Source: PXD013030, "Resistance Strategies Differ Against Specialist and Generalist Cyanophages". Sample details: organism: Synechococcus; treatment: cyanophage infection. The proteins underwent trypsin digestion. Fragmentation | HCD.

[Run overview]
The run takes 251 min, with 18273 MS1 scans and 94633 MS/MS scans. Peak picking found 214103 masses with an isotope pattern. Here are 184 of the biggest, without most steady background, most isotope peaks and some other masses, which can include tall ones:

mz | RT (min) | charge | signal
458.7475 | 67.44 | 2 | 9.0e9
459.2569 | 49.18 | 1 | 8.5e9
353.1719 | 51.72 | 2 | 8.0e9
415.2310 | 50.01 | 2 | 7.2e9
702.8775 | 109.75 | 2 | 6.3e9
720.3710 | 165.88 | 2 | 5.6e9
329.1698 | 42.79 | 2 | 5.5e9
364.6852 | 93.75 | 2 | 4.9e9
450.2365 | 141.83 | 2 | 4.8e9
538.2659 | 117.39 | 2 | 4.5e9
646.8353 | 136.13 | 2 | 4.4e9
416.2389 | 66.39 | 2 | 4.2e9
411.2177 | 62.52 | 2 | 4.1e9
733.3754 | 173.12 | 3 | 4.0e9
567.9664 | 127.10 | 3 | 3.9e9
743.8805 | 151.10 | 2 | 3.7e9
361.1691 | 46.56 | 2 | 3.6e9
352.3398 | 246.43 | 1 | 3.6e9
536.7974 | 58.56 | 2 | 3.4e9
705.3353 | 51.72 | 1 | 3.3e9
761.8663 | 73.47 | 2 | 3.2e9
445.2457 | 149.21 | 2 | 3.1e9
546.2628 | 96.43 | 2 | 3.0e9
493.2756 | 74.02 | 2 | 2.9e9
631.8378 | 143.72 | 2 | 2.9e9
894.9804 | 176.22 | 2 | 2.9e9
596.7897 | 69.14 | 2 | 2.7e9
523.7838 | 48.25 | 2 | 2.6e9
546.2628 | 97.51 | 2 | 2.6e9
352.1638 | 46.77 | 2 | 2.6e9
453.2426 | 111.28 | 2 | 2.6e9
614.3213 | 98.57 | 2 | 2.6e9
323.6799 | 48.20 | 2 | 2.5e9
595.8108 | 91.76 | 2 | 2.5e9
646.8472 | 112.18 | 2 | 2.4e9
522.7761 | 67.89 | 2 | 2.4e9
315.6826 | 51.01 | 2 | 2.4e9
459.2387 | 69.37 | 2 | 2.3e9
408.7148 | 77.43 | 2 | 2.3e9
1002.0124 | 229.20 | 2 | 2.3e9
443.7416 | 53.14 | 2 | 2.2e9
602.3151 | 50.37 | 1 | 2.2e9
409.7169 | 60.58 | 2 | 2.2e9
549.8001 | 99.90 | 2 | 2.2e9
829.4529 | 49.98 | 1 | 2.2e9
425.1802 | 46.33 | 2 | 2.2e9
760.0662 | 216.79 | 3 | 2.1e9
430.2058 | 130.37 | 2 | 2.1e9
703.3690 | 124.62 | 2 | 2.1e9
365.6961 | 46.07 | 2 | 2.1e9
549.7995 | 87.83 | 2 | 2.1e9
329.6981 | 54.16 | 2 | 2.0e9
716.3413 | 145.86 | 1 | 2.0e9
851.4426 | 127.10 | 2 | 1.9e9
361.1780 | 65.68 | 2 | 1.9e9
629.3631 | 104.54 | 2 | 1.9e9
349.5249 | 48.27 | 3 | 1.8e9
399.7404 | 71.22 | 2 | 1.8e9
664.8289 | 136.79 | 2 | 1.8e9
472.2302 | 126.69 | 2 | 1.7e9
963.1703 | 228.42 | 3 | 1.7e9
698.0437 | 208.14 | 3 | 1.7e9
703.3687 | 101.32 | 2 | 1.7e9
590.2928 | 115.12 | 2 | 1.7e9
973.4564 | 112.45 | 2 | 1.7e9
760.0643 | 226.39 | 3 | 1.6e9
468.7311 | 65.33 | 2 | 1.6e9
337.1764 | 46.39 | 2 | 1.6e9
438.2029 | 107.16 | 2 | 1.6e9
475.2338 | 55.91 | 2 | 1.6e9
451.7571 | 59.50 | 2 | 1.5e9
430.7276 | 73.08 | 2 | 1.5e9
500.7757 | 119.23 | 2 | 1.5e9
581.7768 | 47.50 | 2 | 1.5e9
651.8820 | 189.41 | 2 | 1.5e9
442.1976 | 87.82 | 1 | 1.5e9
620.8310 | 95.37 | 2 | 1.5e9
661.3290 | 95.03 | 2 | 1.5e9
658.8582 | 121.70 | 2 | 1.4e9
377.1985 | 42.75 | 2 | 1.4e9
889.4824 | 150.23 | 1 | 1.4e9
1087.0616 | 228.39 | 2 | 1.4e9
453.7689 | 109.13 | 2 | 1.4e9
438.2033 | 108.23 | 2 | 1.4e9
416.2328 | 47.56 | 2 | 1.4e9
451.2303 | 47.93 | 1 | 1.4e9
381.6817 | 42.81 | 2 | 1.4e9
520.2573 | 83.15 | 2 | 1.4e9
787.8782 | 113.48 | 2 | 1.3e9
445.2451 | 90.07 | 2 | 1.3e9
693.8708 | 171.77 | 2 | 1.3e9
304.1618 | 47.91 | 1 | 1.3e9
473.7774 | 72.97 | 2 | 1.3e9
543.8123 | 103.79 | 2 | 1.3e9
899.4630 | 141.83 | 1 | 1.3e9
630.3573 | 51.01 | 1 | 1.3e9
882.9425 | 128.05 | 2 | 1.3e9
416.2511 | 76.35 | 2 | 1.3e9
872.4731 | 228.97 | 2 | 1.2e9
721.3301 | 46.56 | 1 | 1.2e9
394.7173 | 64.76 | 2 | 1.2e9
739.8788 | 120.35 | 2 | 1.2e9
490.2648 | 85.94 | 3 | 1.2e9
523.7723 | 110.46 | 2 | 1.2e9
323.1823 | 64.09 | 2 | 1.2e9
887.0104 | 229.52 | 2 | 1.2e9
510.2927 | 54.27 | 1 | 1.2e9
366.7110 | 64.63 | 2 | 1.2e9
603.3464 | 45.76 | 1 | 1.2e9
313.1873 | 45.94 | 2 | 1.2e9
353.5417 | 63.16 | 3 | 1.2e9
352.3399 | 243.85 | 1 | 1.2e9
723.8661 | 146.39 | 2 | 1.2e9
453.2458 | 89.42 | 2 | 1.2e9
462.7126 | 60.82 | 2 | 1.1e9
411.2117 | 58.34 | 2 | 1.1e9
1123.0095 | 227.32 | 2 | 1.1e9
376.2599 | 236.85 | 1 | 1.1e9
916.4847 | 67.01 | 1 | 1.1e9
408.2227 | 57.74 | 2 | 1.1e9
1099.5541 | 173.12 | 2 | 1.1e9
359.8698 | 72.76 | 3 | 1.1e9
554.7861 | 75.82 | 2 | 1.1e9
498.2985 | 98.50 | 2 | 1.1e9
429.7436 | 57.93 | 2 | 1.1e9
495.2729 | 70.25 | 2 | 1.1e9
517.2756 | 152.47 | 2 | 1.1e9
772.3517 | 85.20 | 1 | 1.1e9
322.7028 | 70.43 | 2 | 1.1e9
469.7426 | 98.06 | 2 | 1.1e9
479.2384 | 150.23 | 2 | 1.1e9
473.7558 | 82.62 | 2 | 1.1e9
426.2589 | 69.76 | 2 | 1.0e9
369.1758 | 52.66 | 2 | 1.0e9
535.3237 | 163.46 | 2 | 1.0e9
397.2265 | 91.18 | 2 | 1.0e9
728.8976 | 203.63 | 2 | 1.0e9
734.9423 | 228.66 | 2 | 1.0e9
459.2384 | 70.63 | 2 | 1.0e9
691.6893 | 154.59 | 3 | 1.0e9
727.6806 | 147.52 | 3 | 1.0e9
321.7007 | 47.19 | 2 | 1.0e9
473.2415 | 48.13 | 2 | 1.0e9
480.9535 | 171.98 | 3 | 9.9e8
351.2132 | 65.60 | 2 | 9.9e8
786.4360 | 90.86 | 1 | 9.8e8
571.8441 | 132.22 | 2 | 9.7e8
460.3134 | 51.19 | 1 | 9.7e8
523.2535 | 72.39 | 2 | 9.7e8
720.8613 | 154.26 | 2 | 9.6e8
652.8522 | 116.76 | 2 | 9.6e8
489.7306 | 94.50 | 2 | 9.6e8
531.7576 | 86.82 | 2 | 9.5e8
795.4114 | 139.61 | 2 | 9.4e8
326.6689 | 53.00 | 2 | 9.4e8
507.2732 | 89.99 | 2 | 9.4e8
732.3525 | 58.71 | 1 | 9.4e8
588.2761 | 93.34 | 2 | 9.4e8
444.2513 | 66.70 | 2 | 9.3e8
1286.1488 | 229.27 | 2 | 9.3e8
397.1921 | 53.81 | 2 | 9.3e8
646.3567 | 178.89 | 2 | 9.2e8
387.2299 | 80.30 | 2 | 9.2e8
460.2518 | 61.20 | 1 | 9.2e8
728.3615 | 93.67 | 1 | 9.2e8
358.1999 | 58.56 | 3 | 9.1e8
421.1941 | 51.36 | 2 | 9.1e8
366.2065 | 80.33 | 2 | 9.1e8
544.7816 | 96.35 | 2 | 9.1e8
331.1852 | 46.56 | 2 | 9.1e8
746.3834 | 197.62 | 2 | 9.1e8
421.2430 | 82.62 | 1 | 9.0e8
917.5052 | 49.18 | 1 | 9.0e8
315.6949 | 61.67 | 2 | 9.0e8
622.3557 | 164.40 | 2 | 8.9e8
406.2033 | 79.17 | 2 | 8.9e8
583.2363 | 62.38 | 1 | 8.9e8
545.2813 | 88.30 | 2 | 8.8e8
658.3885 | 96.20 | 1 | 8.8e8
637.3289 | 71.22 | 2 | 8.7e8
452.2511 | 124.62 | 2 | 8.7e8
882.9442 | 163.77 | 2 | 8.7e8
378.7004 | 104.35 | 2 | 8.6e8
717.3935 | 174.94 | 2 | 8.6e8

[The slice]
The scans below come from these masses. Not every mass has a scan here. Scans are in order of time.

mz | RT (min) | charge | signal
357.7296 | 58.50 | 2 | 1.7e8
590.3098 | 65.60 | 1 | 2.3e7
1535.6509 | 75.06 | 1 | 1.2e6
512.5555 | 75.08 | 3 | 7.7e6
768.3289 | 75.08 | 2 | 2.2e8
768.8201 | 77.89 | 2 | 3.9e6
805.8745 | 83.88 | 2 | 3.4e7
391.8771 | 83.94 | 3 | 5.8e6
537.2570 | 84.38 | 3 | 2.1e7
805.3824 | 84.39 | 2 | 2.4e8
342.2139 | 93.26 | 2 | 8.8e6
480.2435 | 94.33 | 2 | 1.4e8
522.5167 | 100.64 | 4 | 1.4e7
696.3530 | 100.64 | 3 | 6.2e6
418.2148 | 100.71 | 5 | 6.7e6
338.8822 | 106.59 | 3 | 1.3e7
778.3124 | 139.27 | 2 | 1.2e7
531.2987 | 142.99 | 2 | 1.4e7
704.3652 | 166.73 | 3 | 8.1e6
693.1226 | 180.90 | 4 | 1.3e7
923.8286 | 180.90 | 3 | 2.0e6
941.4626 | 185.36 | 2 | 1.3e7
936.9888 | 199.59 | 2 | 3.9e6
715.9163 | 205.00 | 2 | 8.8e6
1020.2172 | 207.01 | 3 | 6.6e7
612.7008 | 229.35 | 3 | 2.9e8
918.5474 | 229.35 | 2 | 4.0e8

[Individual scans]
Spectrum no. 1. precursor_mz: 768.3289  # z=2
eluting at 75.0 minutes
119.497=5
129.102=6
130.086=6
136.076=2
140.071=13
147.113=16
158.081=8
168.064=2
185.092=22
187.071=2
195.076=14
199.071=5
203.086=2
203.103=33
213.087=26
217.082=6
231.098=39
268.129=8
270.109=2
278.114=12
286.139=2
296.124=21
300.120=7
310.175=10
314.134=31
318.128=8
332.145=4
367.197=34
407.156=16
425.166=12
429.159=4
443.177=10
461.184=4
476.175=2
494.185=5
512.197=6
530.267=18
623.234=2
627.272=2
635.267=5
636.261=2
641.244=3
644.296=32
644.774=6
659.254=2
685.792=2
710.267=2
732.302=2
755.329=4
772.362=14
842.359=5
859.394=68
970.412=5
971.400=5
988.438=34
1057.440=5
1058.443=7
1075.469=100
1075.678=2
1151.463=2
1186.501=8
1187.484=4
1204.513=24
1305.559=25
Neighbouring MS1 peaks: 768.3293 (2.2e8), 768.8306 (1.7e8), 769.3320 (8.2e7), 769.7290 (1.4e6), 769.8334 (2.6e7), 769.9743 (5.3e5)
Interpreted peaks: 129.102 y1-H2O, 130.086 y1-NH3, 136.076 imm(Y), 147.113 y1, 199.071 int ES-H2O, 203.103 a2, 213.087 b2-H2O, 217.082 int ES, 231.098 b2, 278.114 int NY, 300.120 int TES-H2O, 310.175 y2, 314.134 b3-H2O, 318.128 int TES, 332.145 b3, 367.197 y3, 443.177 b4-H2O, 461.184 b4, 627.272 y5-NH3, 644.774 y11-NH3(2+), 659.254 b6-H2O, 755.329 y6-NH3, 772.362 y6, 859.394 y7, 988.438 y8, 1058.443 y9-NH3, 1075.469 y9, 1186.501 y10-H2O, 1187.484 y10-NH3, 1204.513 y10, 1305.559 y11
Top hit: ETTESESQNYGYK
How sure: confident, 99%
Other possibilities: -

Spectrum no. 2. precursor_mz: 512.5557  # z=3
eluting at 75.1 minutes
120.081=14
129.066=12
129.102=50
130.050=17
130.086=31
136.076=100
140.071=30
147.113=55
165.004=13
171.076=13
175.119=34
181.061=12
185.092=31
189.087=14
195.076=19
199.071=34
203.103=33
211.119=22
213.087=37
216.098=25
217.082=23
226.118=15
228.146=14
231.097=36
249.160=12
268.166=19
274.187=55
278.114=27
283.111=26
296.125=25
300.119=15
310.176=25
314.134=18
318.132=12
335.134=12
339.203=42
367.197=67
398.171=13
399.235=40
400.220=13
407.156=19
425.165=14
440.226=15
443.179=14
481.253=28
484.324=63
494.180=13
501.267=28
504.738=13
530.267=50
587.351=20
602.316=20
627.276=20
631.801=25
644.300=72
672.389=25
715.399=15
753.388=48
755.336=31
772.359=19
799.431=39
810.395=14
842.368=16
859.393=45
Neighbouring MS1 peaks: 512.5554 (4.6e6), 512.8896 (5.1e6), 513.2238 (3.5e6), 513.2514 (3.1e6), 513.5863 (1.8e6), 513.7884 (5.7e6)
The same neutral mass as scan 1, at another charge and at about the same time. The peaks in common include that scan's b2, y1, y2, y3, y6 and y7.
Interpreted peaks: 129.102 y1-H2O, 130.086 y1-NH3, 136.076 imm(Y), 147.113 y1, 203.103 a2, 213.087 b2-H2O, 231.097 b2, 300.119 int TES-H2O, 310.176 y2, 314.134 b3-H2O, 318.132 int TES, 335.134 int NYG, 367.197 y3, 443.179 b4-H2O, 627.276 y5-NH3, 644.300 y5, 755.336 y6-NH3, 772.359 y6, 842.368 y7-NH3, 859.393 y7
Top hit: ETTESESQNYGYK
How sure: confident, 99%
Other possibilities: -

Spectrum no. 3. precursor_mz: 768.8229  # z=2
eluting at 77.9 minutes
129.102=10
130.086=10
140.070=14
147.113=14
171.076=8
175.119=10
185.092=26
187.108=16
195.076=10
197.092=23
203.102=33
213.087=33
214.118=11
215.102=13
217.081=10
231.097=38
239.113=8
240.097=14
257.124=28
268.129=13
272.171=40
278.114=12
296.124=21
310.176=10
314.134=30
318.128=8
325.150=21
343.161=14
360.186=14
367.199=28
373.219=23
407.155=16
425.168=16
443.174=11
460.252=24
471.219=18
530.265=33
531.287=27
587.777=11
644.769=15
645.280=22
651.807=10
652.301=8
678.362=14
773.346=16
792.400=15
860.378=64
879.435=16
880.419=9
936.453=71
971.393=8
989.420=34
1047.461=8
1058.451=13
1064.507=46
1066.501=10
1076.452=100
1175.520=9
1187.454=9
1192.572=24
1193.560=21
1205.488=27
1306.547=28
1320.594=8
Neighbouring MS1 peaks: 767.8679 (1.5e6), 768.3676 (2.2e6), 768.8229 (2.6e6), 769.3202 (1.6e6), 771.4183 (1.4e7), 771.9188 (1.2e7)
Against scan 2, the neutral mass is about 0.99 Da heavier. The peaks in common include that scan's b2, y1, y2 and y3. Moved by the same mass: that scan's y6 to 773.346, y7 to 860.378.
Interpreted peaks: 129.102 y1-H2O, 130.086 y1-NH3, 147.113 y1, 203.102 a2, 213.087 b2-H2O, 217.081 int ES, 231.097 b2, 310.176 y2, 314.134 b3-H2O, 318.128 int TES, 367.199 y3, 407.155 int QN(deam)Y, 443.174 b4-H2O, 530.265 y4, 644.769 y11-H2O(2+), 773.346 y6, 860.378 y7, 989.420 y8, 1058.451 y9-H2O, 1076.452 y9, 1205.488 y10, 1306.547 y11
Top hit: ETTESESQN(deam)YGYK
How sure: probable, 90%
Other possibilities: ETTESESQ(deam)NYGYK [unlikely, 5%]

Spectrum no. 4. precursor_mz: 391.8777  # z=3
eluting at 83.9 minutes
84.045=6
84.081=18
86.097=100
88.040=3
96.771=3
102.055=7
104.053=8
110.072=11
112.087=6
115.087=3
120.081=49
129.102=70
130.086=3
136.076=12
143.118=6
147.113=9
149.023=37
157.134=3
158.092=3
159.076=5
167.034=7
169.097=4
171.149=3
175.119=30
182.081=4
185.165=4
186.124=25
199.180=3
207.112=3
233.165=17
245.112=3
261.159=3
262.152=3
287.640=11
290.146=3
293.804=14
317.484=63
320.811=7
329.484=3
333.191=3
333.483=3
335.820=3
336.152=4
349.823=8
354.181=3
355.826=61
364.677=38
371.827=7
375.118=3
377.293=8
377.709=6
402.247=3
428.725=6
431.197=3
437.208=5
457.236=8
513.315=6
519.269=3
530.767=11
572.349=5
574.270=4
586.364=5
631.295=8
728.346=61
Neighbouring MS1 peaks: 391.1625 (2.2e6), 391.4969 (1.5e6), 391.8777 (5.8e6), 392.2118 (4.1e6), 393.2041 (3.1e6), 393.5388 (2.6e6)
Interpreted peaks: 84.081 imm(K-NH3), 86.097 imm(L/I), 88.040 imm(D), 110.072 imm(H), 112.087 imm(R-NH3), 120.081 imm(F), 158.092 y1-NH3, 175.119 y1, 186.124 int GK, 233.165 a2, 261.159 b2, 287.640 y4(2+), 290.146 y2, 333.191 int FGK, 354.181 y9(3+), 364.677 y6(2+), 428.725 y7(2+), 437.208 y3, 457.236 y8(2+), 530.767 y9(2+), 574.270 y4, 631.295 y5, 728.346 y6
Top hit: LFGKPGHFDR
How sure: confident, 99%
Other possibilities: -

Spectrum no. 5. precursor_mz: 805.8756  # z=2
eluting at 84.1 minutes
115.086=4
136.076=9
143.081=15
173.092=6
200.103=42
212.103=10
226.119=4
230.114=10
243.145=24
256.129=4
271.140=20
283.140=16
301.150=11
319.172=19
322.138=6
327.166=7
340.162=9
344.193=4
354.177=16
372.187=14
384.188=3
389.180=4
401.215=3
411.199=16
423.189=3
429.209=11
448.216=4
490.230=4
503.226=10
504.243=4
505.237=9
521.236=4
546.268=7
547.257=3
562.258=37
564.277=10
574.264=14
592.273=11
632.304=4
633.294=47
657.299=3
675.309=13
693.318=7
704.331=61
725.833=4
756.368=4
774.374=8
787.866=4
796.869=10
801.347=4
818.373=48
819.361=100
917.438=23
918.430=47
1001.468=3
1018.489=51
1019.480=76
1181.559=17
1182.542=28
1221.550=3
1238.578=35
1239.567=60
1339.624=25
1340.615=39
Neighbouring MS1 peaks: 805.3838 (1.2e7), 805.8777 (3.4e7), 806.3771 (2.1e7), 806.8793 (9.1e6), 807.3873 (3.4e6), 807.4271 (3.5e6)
Interpreted peaks: 115.086 a2, 136.076 imm(Y), 143.081 b2, 173.092 int AT, 200.103 b3, 212.103 int GAT-H2O, 230.114 int GAT, 243.145 a4, 271.140 b4, 301.150 int AGAT, 319.172 y3, 322.138 int TGY, 344.193 a5, 354.177 b5-H2O, 372.187 b5, 401.215 a6, 411.199 b6-H2O, 423.189 int TGYT, 429.209 b6, 448.216 y4, 505.237 y5, 562.258 y6, 564.277 a7, 574.264 b7-H2O, 592.273 b7, 633.294 y7, 675.309 b8-H2O, 693.318 b8, 704.331 y8, 725.833 y16-H2O(2+), 774.374 b9-H2O, 796.869 precursor-H2O(2+), 801.347 y9-H2O, 819.361 y9, 918.430 y10, 1001.468 y11-H2O, 1019.480 y11, 1182.542 y12, 1221.550 y13-H2O, 1239.567 y13, 1340.615 y14
Top hit: AAGATGYTVN(deam)AAGGEGSR
How sure: likely, 80%
Other possibilities: AAGATGYTVNAAGGEGSR as its M+1 isotope [unlikely, 15%]

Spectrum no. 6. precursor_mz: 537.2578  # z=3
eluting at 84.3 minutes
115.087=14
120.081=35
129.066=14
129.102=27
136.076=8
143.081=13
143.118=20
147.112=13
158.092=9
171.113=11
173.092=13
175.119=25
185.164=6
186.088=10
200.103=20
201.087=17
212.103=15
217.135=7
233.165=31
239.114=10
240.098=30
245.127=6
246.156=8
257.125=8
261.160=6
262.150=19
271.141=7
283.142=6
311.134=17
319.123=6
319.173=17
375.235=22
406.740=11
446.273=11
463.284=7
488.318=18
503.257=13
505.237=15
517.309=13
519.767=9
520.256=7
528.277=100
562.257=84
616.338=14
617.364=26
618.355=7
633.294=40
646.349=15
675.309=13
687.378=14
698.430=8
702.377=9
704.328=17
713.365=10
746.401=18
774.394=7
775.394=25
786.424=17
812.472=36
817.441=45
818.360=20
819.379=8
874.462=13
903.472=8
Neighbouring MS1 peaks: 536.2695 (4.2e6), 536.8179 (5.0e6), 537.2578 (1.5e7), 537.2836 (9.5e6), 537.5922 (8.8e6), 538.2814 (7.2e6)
Interpreted peaks: 115.087 a2, 136.076 imm(Y), 143.081 b2, 158.092 y1-NH3, 175.119 y1, 186.088 int AGG, 200.103 b3, 245.127 y2-NH3, 257.125 int NAA, 262.150 y2, 271.141 b4, 319.173 y3, 505.237 y5, 562.257 y6, 633.294 y7, 675.309 b8-H2O, 704.328 y8
Top hit: AAGATGYTVNAAGGEGSR
How sure: confident, 99%
Other possibilities: -

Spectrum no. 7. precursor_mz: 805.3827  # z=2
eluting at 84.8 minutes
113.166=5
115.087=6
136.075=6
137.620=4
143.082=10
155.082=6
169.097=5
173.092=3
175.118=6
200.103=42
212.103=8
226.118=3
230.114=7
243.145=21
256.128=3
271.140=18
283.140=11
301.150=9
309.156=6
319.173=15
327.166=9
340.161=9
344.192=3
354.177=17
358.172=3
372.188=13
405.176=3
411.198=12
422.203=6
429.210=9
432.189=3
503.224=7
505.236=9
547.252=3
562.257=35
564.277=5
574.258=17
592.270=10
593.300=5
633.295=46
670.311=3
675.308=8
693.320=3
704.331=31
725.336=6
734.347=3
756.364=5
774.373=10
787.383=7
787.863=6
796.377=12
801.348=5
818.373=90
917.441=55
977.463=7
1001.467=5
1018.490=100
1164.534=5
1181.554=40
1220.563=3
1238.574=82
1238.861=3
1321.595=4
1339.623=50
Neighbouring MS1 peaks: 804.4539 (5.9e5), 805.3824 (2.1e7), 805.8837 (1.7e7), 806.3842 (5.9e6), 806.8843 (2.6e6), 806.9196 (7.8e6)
The same neutral mass as scan 6, in a different charge state. The peaks in common include scan 6's b3, b4, y1, y3, y5, y6, y7 and y8.
Interpreted peaks: 115.087 a2, 136.075 imm(Y), 143.082 b2, 155.082 int AT-H2O, 173.092 int AT, 175.118 y1, 200.103 b3, 212.103 int GAT-H2O, 230.114 int GAT, 243.145 a4, 271.140 b4, 301.150 int AGAT, 319.173 y3, 344.192 a5, 354.177 b5-H2O, 372.188 b5, 411.198 b6-H2O, 429.210 b6, 505.236 y5, 562.257 y6, 564.277 a7, 574.258 b7-H2O, 592.270 b7, 633.295 y7, 670.311 y14(2+), 675.308 b8-H2O, 693.320 b8, 704.331 y8, 725.336 y16-H2O(2+), 734.347 y16(2+), 774.373 b9-H2O, 796.377 precursor-H2O(2+), 801.348 y9-NH3, 818.373 y9, 917.441 y10, 977.463 b11, 1001.467 y11-NH3, 1018.490 y11, 1164.534 y12-NH3, 1181.554 y12, 1220.563 y13-H2O, 1238.574 y13, 1339.623 y14
Top hit: AAGATGYTVNAAGGEGSR
How sure: confident, 99%
Other possibilities: -

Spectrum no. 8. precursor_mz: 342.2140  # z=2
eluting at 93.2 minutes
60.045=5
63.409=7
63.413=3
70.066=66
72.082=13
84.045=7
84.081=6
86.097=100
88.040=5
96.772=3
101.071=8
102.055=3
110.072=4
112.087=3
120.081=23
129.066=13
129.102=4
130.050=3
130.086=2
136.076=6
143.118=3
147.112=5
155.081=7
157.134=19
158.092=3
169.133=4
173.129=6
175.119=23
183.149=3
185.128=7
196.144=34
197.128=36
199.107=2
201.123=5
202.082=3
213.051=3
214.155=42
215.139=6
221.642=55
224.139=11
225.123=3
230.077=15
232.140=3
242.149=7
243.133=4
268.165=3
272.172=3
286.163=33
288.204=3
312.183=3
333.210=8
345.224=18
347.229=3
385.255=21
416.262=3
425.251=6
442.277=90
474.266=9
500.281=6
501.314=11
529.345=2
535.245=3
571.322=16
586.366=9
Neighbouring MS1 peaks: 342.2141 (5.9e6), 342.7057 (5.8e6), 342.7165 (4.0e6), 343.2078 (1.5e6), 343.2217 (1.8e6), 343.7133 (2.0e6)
Interpreted peaks: 70.066 imm(P), 72.082 imm(V), 86.097 imm(L/I), 112.087 imm(R-NH3), 158.092 y1-NH3, 169.133 a2, 175.119 y1, 197.128 b2, 232.140 y2, 242.149 int VAA, 268.165 b3, 333.210 precursor-H2O(2+), 345.224 y3, 416.262 y4, 586.366 y6
Top hit: PVAALGR
How sure: likely, 65%
Other possibilities: PGLAVAR [unlikely, 10%]

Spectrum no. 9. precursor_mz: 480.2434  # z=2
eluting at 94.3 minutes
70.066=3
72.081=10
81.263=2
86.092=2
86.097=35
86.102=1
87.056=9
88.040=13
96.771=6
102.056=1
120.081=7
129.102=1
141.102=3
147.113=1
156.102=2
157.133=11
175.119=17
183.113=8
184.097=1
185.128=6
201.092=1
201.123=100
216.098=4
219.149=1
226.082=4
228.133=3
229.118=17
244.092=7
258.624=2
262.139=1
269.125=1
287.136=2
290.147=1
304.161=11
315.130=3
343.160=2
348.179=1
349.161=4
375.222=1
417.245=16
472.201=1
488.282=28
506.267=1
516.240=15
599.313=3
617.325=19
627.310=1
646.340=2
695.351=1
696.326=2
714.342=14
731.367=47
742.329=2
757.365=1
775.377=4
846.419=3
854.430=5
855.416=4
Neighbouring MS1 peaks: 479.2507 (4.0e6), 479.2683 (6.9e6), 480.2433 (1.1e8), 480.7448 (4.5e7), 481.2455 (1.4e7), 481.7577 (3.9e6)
Interpreted peaks: 86.097 imm(L/I), 87.056 imm(N), 88.040 a1, 102.056 imm(E), 157.133 int AI-CO, 175.119 y1, 185.128 int AI, 201.123 a2, 216.098 int NE-CO, 226.082 int NE-H2O, 228.133 int LN, 229.118 b2, 244.092 int NE, 287.136 y2-NH3, 304.161 y2, 315.130 int NEA, 343.160 b3, 417.245 y3, 472.201 b4, 488.282 y4, 599.313 y5-H2O, 617.325 y5, 714.342 y6-NH3, 731.367 y6
Top hit: DLNEAIER
How sure: confident, 99%
Other possibilities: -

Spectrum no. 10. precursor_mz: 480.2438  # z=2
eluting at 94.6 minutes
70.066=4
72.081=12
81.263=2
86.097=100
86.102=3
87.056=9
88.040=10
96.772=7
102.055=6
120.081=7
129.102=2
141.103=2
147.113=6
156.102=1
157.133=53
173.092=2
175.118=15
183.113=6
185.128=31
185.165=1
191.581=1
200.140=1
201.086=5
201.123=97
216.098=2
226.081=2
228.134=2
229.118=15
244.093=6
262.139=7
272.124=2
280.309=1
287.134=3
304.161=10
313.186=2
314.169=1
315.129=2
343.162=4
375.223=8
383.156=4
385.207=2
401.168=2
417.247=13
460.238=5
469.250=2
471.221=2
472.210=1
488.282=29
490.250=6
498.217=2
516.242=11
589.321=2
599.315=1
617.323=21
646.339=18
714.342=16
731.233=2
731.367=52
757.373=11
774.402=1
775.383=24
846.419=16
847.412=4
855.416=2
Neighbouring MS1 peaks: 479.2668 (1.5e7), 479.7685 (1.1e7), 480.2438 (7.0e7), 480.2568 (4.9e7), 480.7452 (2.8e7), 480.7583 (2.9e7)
Same precursor as scan 9 and at about the same time. Shared peaks include scan 9's b3, b4, y1, y2, y3, y4, y5 and y6.
Interpreted peaks: 86.097 imm(L/I), 87.056 imm(N), 88.040 a1, 102.055 imm(E), 157.133 int AI-CO, 173.092 int EA-CO, 175.118 y1, 185.128 int AI, 200.140 int LN-CO, 201.086 int EA, 201.123 a2, 216.098 int NE-CO, 226.081 int NE-H2O, 228.134 int LN, 229.118 b2, 244.093 int NE, 287.134 y2-NH3, 304.161 y2, 314.169 int EAI, 315.129 int NEA, 343.162 b3, 417.247 y3, 472.210 b4, 488.282 y4, 599.315 y5-H2O, 617.323 y5, 714.342 y6-NH3, 731.367 y6
Top hit: DLNEAIER
How sure: confident, 99%
Other possibilities: -

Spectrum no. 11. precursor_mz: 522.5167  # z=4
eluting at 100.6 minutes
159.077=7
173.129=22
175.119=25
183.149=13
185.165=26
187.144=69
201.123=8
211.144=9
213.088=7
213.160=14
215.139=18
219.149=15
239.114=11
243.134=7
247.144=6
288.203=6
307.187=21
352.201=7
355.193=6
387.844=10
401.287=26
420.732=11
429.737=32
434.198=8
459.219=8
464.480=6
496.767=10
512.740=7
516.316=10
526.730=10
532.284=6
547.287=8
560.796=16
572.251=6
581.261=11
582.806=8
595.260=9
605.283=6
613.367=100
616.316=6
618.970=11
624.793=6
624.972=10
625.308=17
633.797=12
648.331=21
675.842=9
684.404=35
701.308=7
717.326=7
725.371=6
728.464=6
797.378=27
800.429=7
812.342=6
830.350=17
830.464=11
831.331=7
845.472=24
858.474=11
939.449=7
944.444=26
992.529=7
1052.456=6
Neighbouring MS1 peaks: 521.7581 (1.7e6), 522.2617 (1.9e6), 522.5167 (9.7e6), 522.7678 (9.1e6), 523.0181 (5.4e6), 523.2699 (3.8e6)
Interpreted peaks: 175.119 y1, 187.144 a2, 213.088 int PD, 215.139 b2, 239.114 int HT, 288.203 y2, 307.187 y5(2+), 352.201 b3, 355.193 y11(3+), 401.287 y3, 496.767 y10(2+), 516.316 y4, 532.284 y11(2+), 560.796 y12(2+), 605.283 b12(2+), 613.367 y5, 616.316 y13-H2O(2+), 624.793 b13-H2O(2+), 624.972 y18(3+), 625.308 y18(3+)+i, 633.797 b13(2+), 675.842 y14(2+), 684.404 y6, 992.529 y10
Top hit: TIHTFHTEGAGGGHAPDIIR
How sure: confident, 99%
Other possibilities: -

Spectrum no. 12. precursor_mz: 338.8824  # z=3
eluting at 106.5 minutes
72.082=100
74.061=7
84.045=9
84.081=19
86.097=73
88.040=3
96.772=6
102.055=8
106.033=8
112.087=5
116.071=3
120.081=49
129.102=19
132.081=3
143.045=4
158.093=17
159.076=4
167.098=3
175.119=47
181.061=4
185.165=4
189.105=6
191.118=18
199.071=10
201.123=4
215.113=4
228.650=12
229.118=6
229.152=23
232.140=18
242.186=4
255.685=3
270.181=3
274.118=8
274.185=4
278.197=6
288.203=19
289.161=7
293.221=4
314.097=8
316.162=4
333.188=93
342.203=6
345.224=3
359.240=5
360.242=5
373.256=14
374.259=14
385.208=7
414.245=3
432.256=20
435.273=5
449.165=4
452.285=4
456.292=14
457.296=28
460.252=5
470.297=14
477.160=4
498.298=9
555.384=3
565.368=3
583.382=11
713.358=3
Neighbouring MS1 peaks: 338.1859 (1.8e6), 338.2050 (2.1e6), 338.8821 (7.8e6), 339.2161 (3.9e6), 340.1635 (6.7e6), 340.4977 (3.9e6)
Interpreted peaks: 72.082 imm(V), 74.061 y1(2+), 84.045 imm(E-H2O), 84.081 imm(K-NH3), 86.097 imm(L/I), 102.055 imm(E), 112.087 imm(R-NH3), 129.102 y1-H2O, 185.165 a2, 414.245 y3-H2O, 432.256 y3, 452.285 b4-H2O, 470.297 b4, 555.384 a5, 565.368 b5-H2O, 583.382 b5
Top hit: LVKELREK
How sure: unlikely, 35%
Other possibilities: -

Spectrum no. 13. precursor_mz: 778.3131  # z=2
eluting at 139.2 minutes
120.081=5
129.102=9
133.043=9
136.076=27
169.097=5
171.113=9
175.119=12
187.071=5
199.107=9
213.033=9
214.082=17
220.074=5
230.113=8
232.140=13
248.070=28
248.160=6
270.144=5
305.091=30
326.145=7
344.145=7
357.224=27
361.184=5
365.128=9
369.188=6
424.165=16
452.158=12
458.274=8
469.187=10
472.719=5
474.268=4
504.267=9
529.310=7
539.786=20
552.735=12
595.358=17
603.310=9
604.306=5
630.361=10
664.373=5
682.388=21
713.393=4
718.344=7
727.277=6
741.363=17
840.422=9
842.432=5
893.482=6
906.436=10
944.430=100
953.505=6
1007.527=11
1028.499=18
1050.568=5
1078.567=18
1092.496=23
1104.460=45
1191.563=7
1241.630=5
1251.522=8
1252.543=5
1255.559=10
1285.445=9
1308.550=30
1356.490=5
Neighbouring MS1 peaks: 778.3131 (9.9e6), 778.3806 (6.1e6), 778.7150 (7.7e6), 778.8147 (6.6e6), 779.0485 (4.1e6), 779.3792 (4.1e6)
Interpreted peaks: 120.081 imm(F), 133.043 imm(C(cam)), 175.119 y1, 220.074 a2, 248.070 b2, 305.091 b3, 365.128 int C(cam)GF, 424.165 a4, 452.158 b4, 472.719 y8(2+), 552.735 y9(2+), 944.430 y8, 1104.460 y9, 1251.522 y10, 1308.550 y11
Top hit: SC(cam)GFC(cam)PEEELGDR
How sure: confident, 99%
Other possibilities: -

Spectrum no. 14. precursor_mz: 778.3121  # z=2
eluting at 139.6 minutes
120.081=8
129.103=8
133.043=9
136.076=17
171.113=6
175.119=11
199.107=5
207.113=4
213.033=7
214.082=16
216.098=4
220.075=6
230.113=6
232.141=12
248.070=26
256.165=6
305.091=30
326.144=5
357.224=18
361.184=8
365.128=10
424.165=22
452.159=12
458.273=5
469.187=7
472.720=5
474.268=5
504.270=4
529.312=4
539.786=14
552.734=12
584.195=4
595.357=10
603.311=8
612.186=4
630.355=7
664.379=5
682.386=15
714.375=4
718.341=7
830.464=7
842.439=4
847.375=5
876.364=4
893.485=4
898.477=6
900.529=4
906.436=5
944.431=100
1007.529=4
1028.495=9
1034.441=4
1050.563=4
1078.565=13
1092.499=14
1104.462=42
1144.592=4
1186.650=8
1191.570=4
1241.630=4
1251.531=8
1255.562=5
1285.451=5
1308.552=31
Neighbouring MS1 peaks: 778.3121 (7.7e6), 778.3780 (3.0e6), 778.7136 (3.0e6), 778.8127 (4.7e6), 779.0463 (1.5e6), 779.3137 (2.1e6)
Same precursor as scan 13 and at about the same time. Shared peaks include scan 13's b4, y1, y8, y8(2+), y9, y9(2+), y10 and y11.
Interpreted peaks: 120.081 imm(F), 133.043 imm(C(cam)), 171.113 int LG, 175.119 y1, 220.075 a2, 248.070 b2, 305.091 b3, 365.128 int C(cam)GF, 424.165 a4, 452.159 b4, 472.720 y8(2+), 552.734 y9(2+), 584.195 a5, 612.186 b5, 718.341 y6, 847.375 y7, 944.431 y8, 1104.462 y9, 1251.531 y10, 1308.552 y11
Top hit: SC(cam)GFC(cam)PEEELGDR
How sure: confident, 99%
Other possibilities: -

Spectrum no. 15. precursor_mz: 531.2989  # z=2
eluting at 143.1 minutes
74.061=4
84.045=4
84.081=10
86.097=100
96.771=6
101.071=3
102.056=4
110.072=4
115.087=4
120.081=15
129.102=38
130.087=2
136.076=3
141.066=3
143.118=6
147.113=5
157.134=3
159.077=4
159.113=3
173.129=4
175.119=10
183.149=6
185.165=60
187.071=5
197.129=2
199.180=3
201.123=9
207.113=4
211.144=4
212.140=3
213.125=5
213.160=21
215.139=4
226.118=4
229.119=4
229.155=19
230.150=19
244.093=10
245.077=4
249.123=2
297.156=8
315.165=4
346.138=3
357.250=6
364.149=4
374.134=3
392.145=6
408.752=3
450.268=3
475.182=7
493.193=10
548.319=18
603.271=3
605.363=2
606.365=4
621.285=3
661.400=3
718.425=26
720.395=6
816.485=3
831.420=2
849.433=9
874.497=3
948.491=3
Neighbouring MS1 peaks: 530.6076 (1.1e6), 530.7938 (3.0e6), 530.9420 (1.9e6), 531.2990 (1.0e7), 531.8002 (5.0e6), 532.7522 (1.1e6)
Interpreted peaks: 74.061 imm(T), 84.045 imm(E-H2O), 84.081 imm(K-NH3), 86.097 imm(L/I), 102.056 imm(E), 120.081 imm(F), 185.165 a2, 201.123 int VE-CO, 211.144 y2-H2O, 212.140 int TK-H2O, 213.160 b2, 229.119 int VE, 229.155 y2, 230.150 int TK, 245.077 int ED, 249.123 int FT, 346.138 int DFT-H2O, 357.250 y3, 364.149 int DFT, 374.134 int EDF-H2O, 392.145 int EDF, 493.193 int EDFT, 605.363 y5, 720.395 y6, 831.420 y7-H2O, 849.433 y7
Top hit: IVEDFTKPL
How sure: probable, 90%
Other possibilities: -

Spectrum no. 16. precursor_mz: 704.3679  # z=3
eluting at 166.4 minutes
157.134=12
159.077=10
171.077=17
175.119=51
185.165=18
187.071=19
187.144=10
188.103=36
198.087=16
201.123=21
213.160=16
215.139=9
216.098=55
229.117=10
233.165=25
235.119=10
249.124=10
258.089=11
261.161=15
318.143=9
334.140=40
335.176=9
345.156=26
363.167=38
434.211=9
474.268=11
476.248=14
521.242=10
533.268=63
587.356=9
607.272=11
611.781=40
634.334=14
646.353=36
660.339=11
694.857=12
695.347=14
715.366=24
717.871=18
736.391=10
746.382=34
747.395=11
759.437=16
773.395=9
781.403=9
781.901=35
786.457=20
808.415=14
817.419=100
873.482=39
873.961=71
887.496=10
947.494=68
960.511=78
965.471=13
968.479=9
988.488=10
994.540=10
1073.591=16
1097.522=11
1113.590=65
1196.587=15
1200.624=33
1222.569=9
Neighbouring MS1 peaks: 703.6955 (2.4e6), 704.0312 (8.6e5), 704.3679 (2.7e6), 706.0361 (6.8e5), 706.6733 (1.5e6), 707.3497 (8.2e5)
Interpreted peaks: no assignments
Top hit: no reliable match

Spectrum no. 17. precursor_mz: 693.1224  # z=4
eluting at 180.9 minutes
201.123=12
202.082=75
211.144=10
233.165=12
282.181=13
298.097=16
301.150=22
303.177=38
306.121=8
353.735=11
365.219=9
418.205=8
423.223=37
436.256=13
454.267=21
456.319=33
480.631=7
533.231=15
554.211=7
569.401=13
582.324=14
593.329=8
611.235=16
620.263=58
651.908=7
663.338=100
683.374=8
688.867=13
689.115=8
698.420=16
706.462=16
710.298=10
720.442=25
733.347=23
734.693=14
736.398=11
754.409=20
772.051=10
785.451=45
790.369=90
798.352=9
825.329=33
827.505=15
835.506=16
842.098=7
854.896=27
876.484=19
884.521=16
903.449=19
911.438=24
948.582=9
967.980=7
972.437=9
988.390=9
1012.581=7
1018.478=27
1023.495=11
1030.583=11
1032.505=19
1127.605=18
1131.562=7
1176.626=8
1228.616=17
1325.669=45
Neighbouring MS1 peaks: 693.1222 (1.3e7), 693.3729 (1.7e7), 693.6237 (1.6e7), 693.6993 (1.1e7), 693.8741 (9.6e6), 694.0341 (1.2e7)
Interpreted peaks: 298.097 b2, 306.121 b5(2+), 353.735 y6(2+), 456.319 y4, 480.631 y13(3+), 554.211 b4, 569.401 y5, 611.235 b5, 651.908 y12(2+), 688.867 precursor-NH3(4+), 689.115 precursor-NH3(4+)+i, 706.462 y6, 710.298 b6, 720.442 y13(2+), 772.051 b20(3+), 798.352 b14(2+), 825.329 b7, 827.505 y15(2+), 835.506 y7, 842.098 b22(3+), 854.896 b15(2+), 911.438 b16(2+), 948.582 y8, 967.980 b17(2+), 988.390 b8, 1023.495 b18-H2O(2+), 1030.583 y18(2+), 1032.505 b18(2+)
Top hit: HC(cam)QQGVDYQTIHAGLLIEHLPLVK
How sure: confident, 99%
Other possibilities: -

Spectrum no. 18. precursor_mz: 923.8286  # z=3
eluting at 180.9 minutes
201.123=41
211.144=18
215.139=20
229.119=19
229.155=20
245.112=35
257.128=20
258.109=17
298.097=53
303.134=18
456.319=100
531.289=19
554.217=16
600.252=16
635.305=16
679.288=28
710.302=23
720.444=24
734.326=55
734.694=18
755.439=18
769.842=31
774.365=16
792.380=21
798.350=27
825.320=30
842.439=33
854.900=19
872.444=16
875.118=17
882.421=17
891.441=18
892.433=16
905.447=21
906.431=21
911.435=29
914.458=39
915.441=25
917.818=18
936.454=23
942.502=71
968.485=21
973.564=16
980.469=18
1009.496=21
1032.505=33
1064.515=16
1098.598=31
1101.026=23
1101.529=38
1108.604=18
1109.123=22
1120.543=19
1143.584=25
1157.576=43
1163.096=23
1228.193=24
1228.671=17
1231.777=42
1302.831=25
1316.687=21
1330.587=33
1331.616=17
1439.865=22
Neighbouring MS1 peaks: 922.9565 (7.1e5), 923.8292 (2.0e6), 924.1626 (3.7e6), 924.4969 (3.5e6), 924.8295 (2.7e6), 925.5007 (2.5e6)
The same neutral mass as scan 17, in a different charge state and at about the same time. Shared peaks include scan 17's b6, b7, b14(2+), b15(2+), b16(2+), b18(2+), y4 and y13(2+).
Interpreted peaks: 211.144 int LP, 215.139 int TI, 229.155 y2-NH3, 298.097 b2, 456.319 y4, 554.217 b4, 600.252 b10-H2O(2+), 710.302 b6, 720.444 y13(2+), 734.326 b12(2+), 769.842 b13(2+), 798.350 b14(2+), 825.320 b7, 854.900 b15(2+), 911.435 b16(2+), 917.818 precursor-H2O(3+), 1032.505 b18(2+), 1101.026 b19(2+), 1101.529 b19(2+)+i, 1108.604 y20(2+), 1157.576 b20(2+), 1228.193 y22-NH3(2+), 1231.777 y11, 1302.831 y12, 1316.687 y23(2+), 1330.587 b11, 1439.865 y13
Top hit: HC(cam)QQGVDYQTIHAGLLIEHLPLVK
How sure: confident, 99%
Other possibilities: -

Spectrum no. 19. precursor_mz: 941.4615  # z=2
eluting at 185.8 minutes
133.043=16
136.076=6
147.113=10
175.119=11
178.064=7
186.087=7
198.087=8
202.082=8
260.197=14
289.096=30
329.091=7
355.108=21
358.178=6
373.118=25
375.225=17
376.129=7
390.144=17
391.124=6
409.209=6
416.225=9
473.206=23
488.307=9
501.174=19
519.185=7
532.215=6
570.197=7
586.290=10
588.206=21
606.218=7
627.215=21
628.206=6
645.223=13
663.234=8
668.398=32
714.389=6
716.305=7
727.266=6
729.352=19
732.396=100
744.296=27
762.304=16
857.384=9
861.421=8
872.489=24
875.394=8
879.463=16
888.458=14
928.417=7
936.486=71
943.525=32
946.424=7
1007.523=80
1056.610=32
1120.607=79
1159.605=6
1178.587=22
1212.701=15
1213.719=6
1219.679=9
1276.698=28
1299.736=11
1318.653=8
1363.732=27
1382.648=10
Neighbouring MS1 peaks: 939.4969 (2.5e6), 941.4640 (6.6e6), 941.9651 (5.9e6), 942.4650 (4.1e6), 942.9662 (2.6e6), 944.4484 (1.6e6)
Interpreted peaks: no assignments
Top hit: unassigned

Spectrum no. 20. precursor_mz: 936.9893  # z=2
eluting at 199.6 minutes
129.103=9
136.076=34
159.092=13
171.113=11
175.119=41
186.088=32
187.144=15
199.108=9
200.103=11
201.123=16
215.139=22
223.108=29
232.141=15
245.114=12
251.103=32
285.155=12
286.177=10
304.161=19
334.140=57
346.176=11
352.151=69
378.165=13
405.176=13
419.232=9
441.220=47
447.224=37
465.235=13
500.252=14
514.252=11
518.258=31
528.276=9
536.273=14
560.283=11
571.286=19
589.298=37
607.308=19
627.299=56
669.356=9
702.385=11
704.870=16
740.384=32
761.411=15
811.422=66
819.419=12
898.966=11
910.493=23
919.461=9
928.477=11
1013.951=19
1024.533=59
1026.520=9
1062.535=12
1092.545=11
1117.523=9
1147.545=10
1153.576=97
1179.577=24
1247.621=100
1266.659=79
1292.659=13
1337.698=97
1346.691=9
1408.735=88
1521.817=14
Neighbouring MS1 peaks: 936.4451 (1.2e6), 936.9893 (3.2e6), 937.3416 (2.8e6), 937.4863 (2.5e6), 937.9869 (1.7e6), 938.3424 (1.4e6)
Interpreted peaks: no assignments
Top hit: unassigned

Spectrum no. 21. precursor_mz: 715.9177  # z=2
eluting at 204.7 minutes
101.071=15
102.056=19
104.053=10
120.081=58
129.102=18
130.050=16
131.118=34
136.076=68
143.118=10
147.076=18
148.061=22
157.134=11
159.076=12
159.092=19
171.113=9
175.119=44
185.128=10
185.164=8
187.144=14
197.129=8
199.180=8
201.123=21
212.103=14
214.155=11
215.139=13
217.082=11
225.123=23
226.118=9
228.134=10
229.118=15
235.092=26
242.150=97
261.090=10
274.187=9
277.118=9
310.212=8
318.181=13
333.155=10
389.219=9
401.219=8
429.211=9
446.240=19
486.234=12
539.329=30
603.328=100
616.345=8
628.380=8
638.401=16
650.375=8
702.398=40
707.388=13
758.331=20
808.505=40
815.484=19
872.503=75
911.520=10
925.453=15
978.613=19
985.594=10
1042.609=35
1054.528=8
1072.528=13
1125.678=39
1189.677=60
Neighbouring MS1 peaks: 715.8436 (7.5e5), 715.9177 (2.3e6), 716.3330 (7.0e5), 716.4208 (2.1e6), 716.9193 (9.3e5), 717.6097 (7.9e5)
Interpreted peaks: 104.053 imm(M), 120.081 imm(F), 143.118 a1, 171.113 b1, 175.119 y1, 197.129 int VP, 214.155 a2, 228.134 int GLG, 242.150 b2, 310.212 int LVP, 318.181 int FGL, 389.219 b3, 446.240 b4, 539.329 y5-CH4SO, 603.328 y5, 616.345 b6, 638.401 y6-CH4SO, 702.398 y6, 808.505 y8-CH4SO, 815.484 y7, 872.503 y8, 978.613 y10-CH4SO, 985.594 y9, 1042.609 y10, 1125.678 y11-CH4SO, 1189.677 y11
Top hit: (cam)-IAFGLGLVPAM(ox)LR
How sure: likely, 80%
Other possibilities: (cam)-IAFGLGLVP(ox)AMLR [unlikely, 5%]

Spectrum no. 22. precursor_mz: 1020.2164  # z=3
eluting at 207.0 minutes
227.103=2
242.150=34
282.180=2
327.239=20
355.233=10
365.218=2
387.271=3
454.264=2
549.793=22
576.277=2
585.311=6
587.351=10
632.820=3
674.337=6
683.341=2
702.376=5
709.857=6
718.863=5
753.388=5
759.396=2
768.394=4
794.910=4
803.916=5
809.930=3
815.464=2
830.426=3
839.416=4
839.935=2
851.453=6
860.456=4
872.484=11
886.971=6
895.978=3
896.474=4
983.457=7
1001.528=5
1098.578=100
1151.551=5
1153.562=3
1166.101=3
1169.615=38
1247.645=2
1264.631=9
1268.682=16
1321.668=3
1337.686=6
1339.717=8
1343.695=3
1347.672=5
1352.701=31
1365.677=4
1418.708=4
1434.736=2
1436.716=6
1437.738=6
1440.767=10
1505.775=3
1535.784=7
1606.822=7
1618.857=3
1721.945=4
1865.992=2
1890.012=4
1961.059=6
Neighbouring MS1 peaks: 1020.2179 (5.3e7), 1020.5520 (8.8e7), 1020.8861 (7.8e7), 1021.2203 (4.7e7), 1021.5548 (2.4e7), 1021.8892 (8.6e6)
Interpreted peaks: 227.103 int PE, 242.150 b3, 282.180 int PAI, 327.239 a4, 355.233 b4, 454.264 int PAITA, 549.793 y10(2+), 585.311 y11(2+), 587.351 y5, 702.376 y6, 753.388 b16(2+), 809.930 b17(2+), 815.464 y7, 851.453 b18-H2O(2+), 860.456 b18(2+), 872.484 y8, 886.971 b19-H2O(2+), 895.978 b19(2+), 896.474 y18-NH3(2+), 1001.528 y9, 1098.578 y10, 1166.101 y24(2+), 1169.615 y11, 1268.682 y12, 1337.686 b14, 1339.717 y13, 1343.695 b28(2+), 1352.701 y27(2+), 1434.736 b15, 1440.767 y14, 1505.775 b16, 1618.857 b17, 1721.945 y17, 1865.992 y19, 1890.012 b20, 1961.059 b21
Top hit: AIGLPLYAAEGHGSPAITAVAPEGIDAE(me)ALR(me)
How sure: possible, 50%
Other possibilities: AIGLPLYAAEGHGSPAITAVAPEGID(me)AE(me)ALR [unlikely, 10%]

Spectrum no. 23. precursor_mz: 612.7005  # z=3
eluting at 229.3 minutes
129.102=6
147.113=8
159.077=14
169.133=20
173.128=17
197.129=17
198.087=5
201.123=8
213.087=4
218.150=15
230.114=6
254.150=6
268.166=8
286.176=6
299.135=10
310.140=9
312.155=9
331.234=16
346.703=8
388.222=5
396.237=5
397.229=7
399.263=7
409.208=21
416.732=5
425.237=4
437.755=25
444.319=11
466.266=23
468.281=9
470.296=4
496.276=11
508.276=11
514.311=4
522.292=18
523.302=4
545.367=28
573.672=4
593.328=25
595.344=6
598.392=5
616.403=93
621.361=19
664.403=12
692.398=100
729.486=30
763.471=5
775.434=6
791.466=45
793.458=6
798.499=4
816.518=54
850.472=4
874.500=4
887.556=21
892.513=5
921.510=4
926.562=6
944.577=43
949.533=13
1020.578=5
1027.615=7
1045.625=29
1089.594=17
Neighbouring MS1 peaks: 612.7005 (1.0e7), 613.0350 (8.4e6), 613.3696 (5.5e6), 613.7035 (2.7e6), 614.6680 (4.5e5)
Interpreted peaks: 129.102 y1-H2O, 147.113 y1, 159.077 int TG, 169.133 a2, 197.129 b2, 201.123 y2-NH3, 213.087 int PD, 218.150 y2, 230.114 int TGA, 268.166 int LAT-H2O, 286.176 int LAT, 310.140 int PPD, 312.155 int PDV, 331.234 y3, 399.263 int LATL, 409.208 b4, 425.237 int PDVL, 444.319 y4, 496.276 int PDVLA, 508.276 b5, 514.311 y11-H2O(2+), 522.292 int PPDVL, 545.367 y5, 593.328 int PPDVLA, 595.344 int PDVLAV, 598.392 y6-H2O, 616.403 y6, 621.361 b6, 664.403 a7, 692.398 b7, 729.486 y7, 763.471 a8, 791.466 b8, 816.518 y8, 874.500 b9-H2O, 887.556 y9, 892.513 b9, 926.562 y10-H2O, 944.577 y10, 949.533 b10, 1020.578 b11, 1027.615 y11-H2O, 1045.625 y11, 1089.594 b12-H2O
Top hit: VPPDVLAVTGASLATLLAK
How sure: confident, 98%
Other possibilities: -

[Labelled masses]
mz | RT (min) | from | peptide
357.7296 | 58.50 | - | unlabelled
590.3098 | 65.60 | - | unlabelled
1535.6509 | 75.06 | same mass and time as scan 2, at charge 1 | ETTESESQNYGYK
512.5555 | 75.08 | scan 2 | ETTESESQNYGYK
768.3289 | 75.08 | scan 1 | ETTESESQNYGYK
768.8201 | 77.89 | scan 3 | ETTESESQN(deam)YGYK (site uncertain)
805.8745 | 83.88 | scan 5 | AAGATGYTVN(deam)AAGGEGSR (uncertain)
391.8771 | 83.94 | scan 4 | LFGKPGHFDR
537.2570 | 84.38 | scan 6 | AAGATGYTVNAAGGEGSR
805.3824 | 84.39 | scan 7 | AAGATGYTVNAAGGEGSR
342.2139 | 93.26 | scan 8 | PVAALGR (uncertain)
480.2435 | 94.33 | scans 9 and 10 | DLNEAIER
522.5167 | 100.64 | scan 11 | TIHTFHTEGAGGGHAPDIIR
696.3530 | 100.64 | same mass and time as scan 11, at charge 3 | TIHTFHTEGAGGGHAPDIIR
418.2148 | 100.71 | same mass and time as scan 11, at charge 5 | TIHTFHTEGAGGGHAPDIIR
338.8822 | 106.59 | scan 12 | LVKELREK (only a guess)
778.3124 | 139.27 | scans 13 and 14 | SC(cam)GFC(cam)PEEELGDR
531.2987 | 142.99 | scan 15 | IVEDFTKPL
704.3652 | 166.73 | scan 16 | unlabelled
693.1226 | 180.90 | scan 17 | HC(cam)QQGVDYQTIHAGLLIEHLPLVK
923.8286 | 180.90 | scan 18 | HC(cam)QQGVDYQTIHAGLLIEHLPLVK
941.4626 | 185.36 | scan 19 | unlabelled
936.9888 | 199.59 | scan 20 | unlabelled
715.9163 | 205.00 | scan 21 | (cam)-IAFGLGLVPAM(ox)LR (site uncertain)
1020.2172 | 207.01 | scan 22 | AIGLPLYAAEGHGSPAITAVAPEGIDAE(me)ALR(me) (uncertain)
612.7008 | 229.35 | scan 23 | VPPDVLAVTGASLATLLAK
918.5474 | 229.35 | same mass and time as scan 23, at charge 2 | VPPDVLAVTGASLATLLAK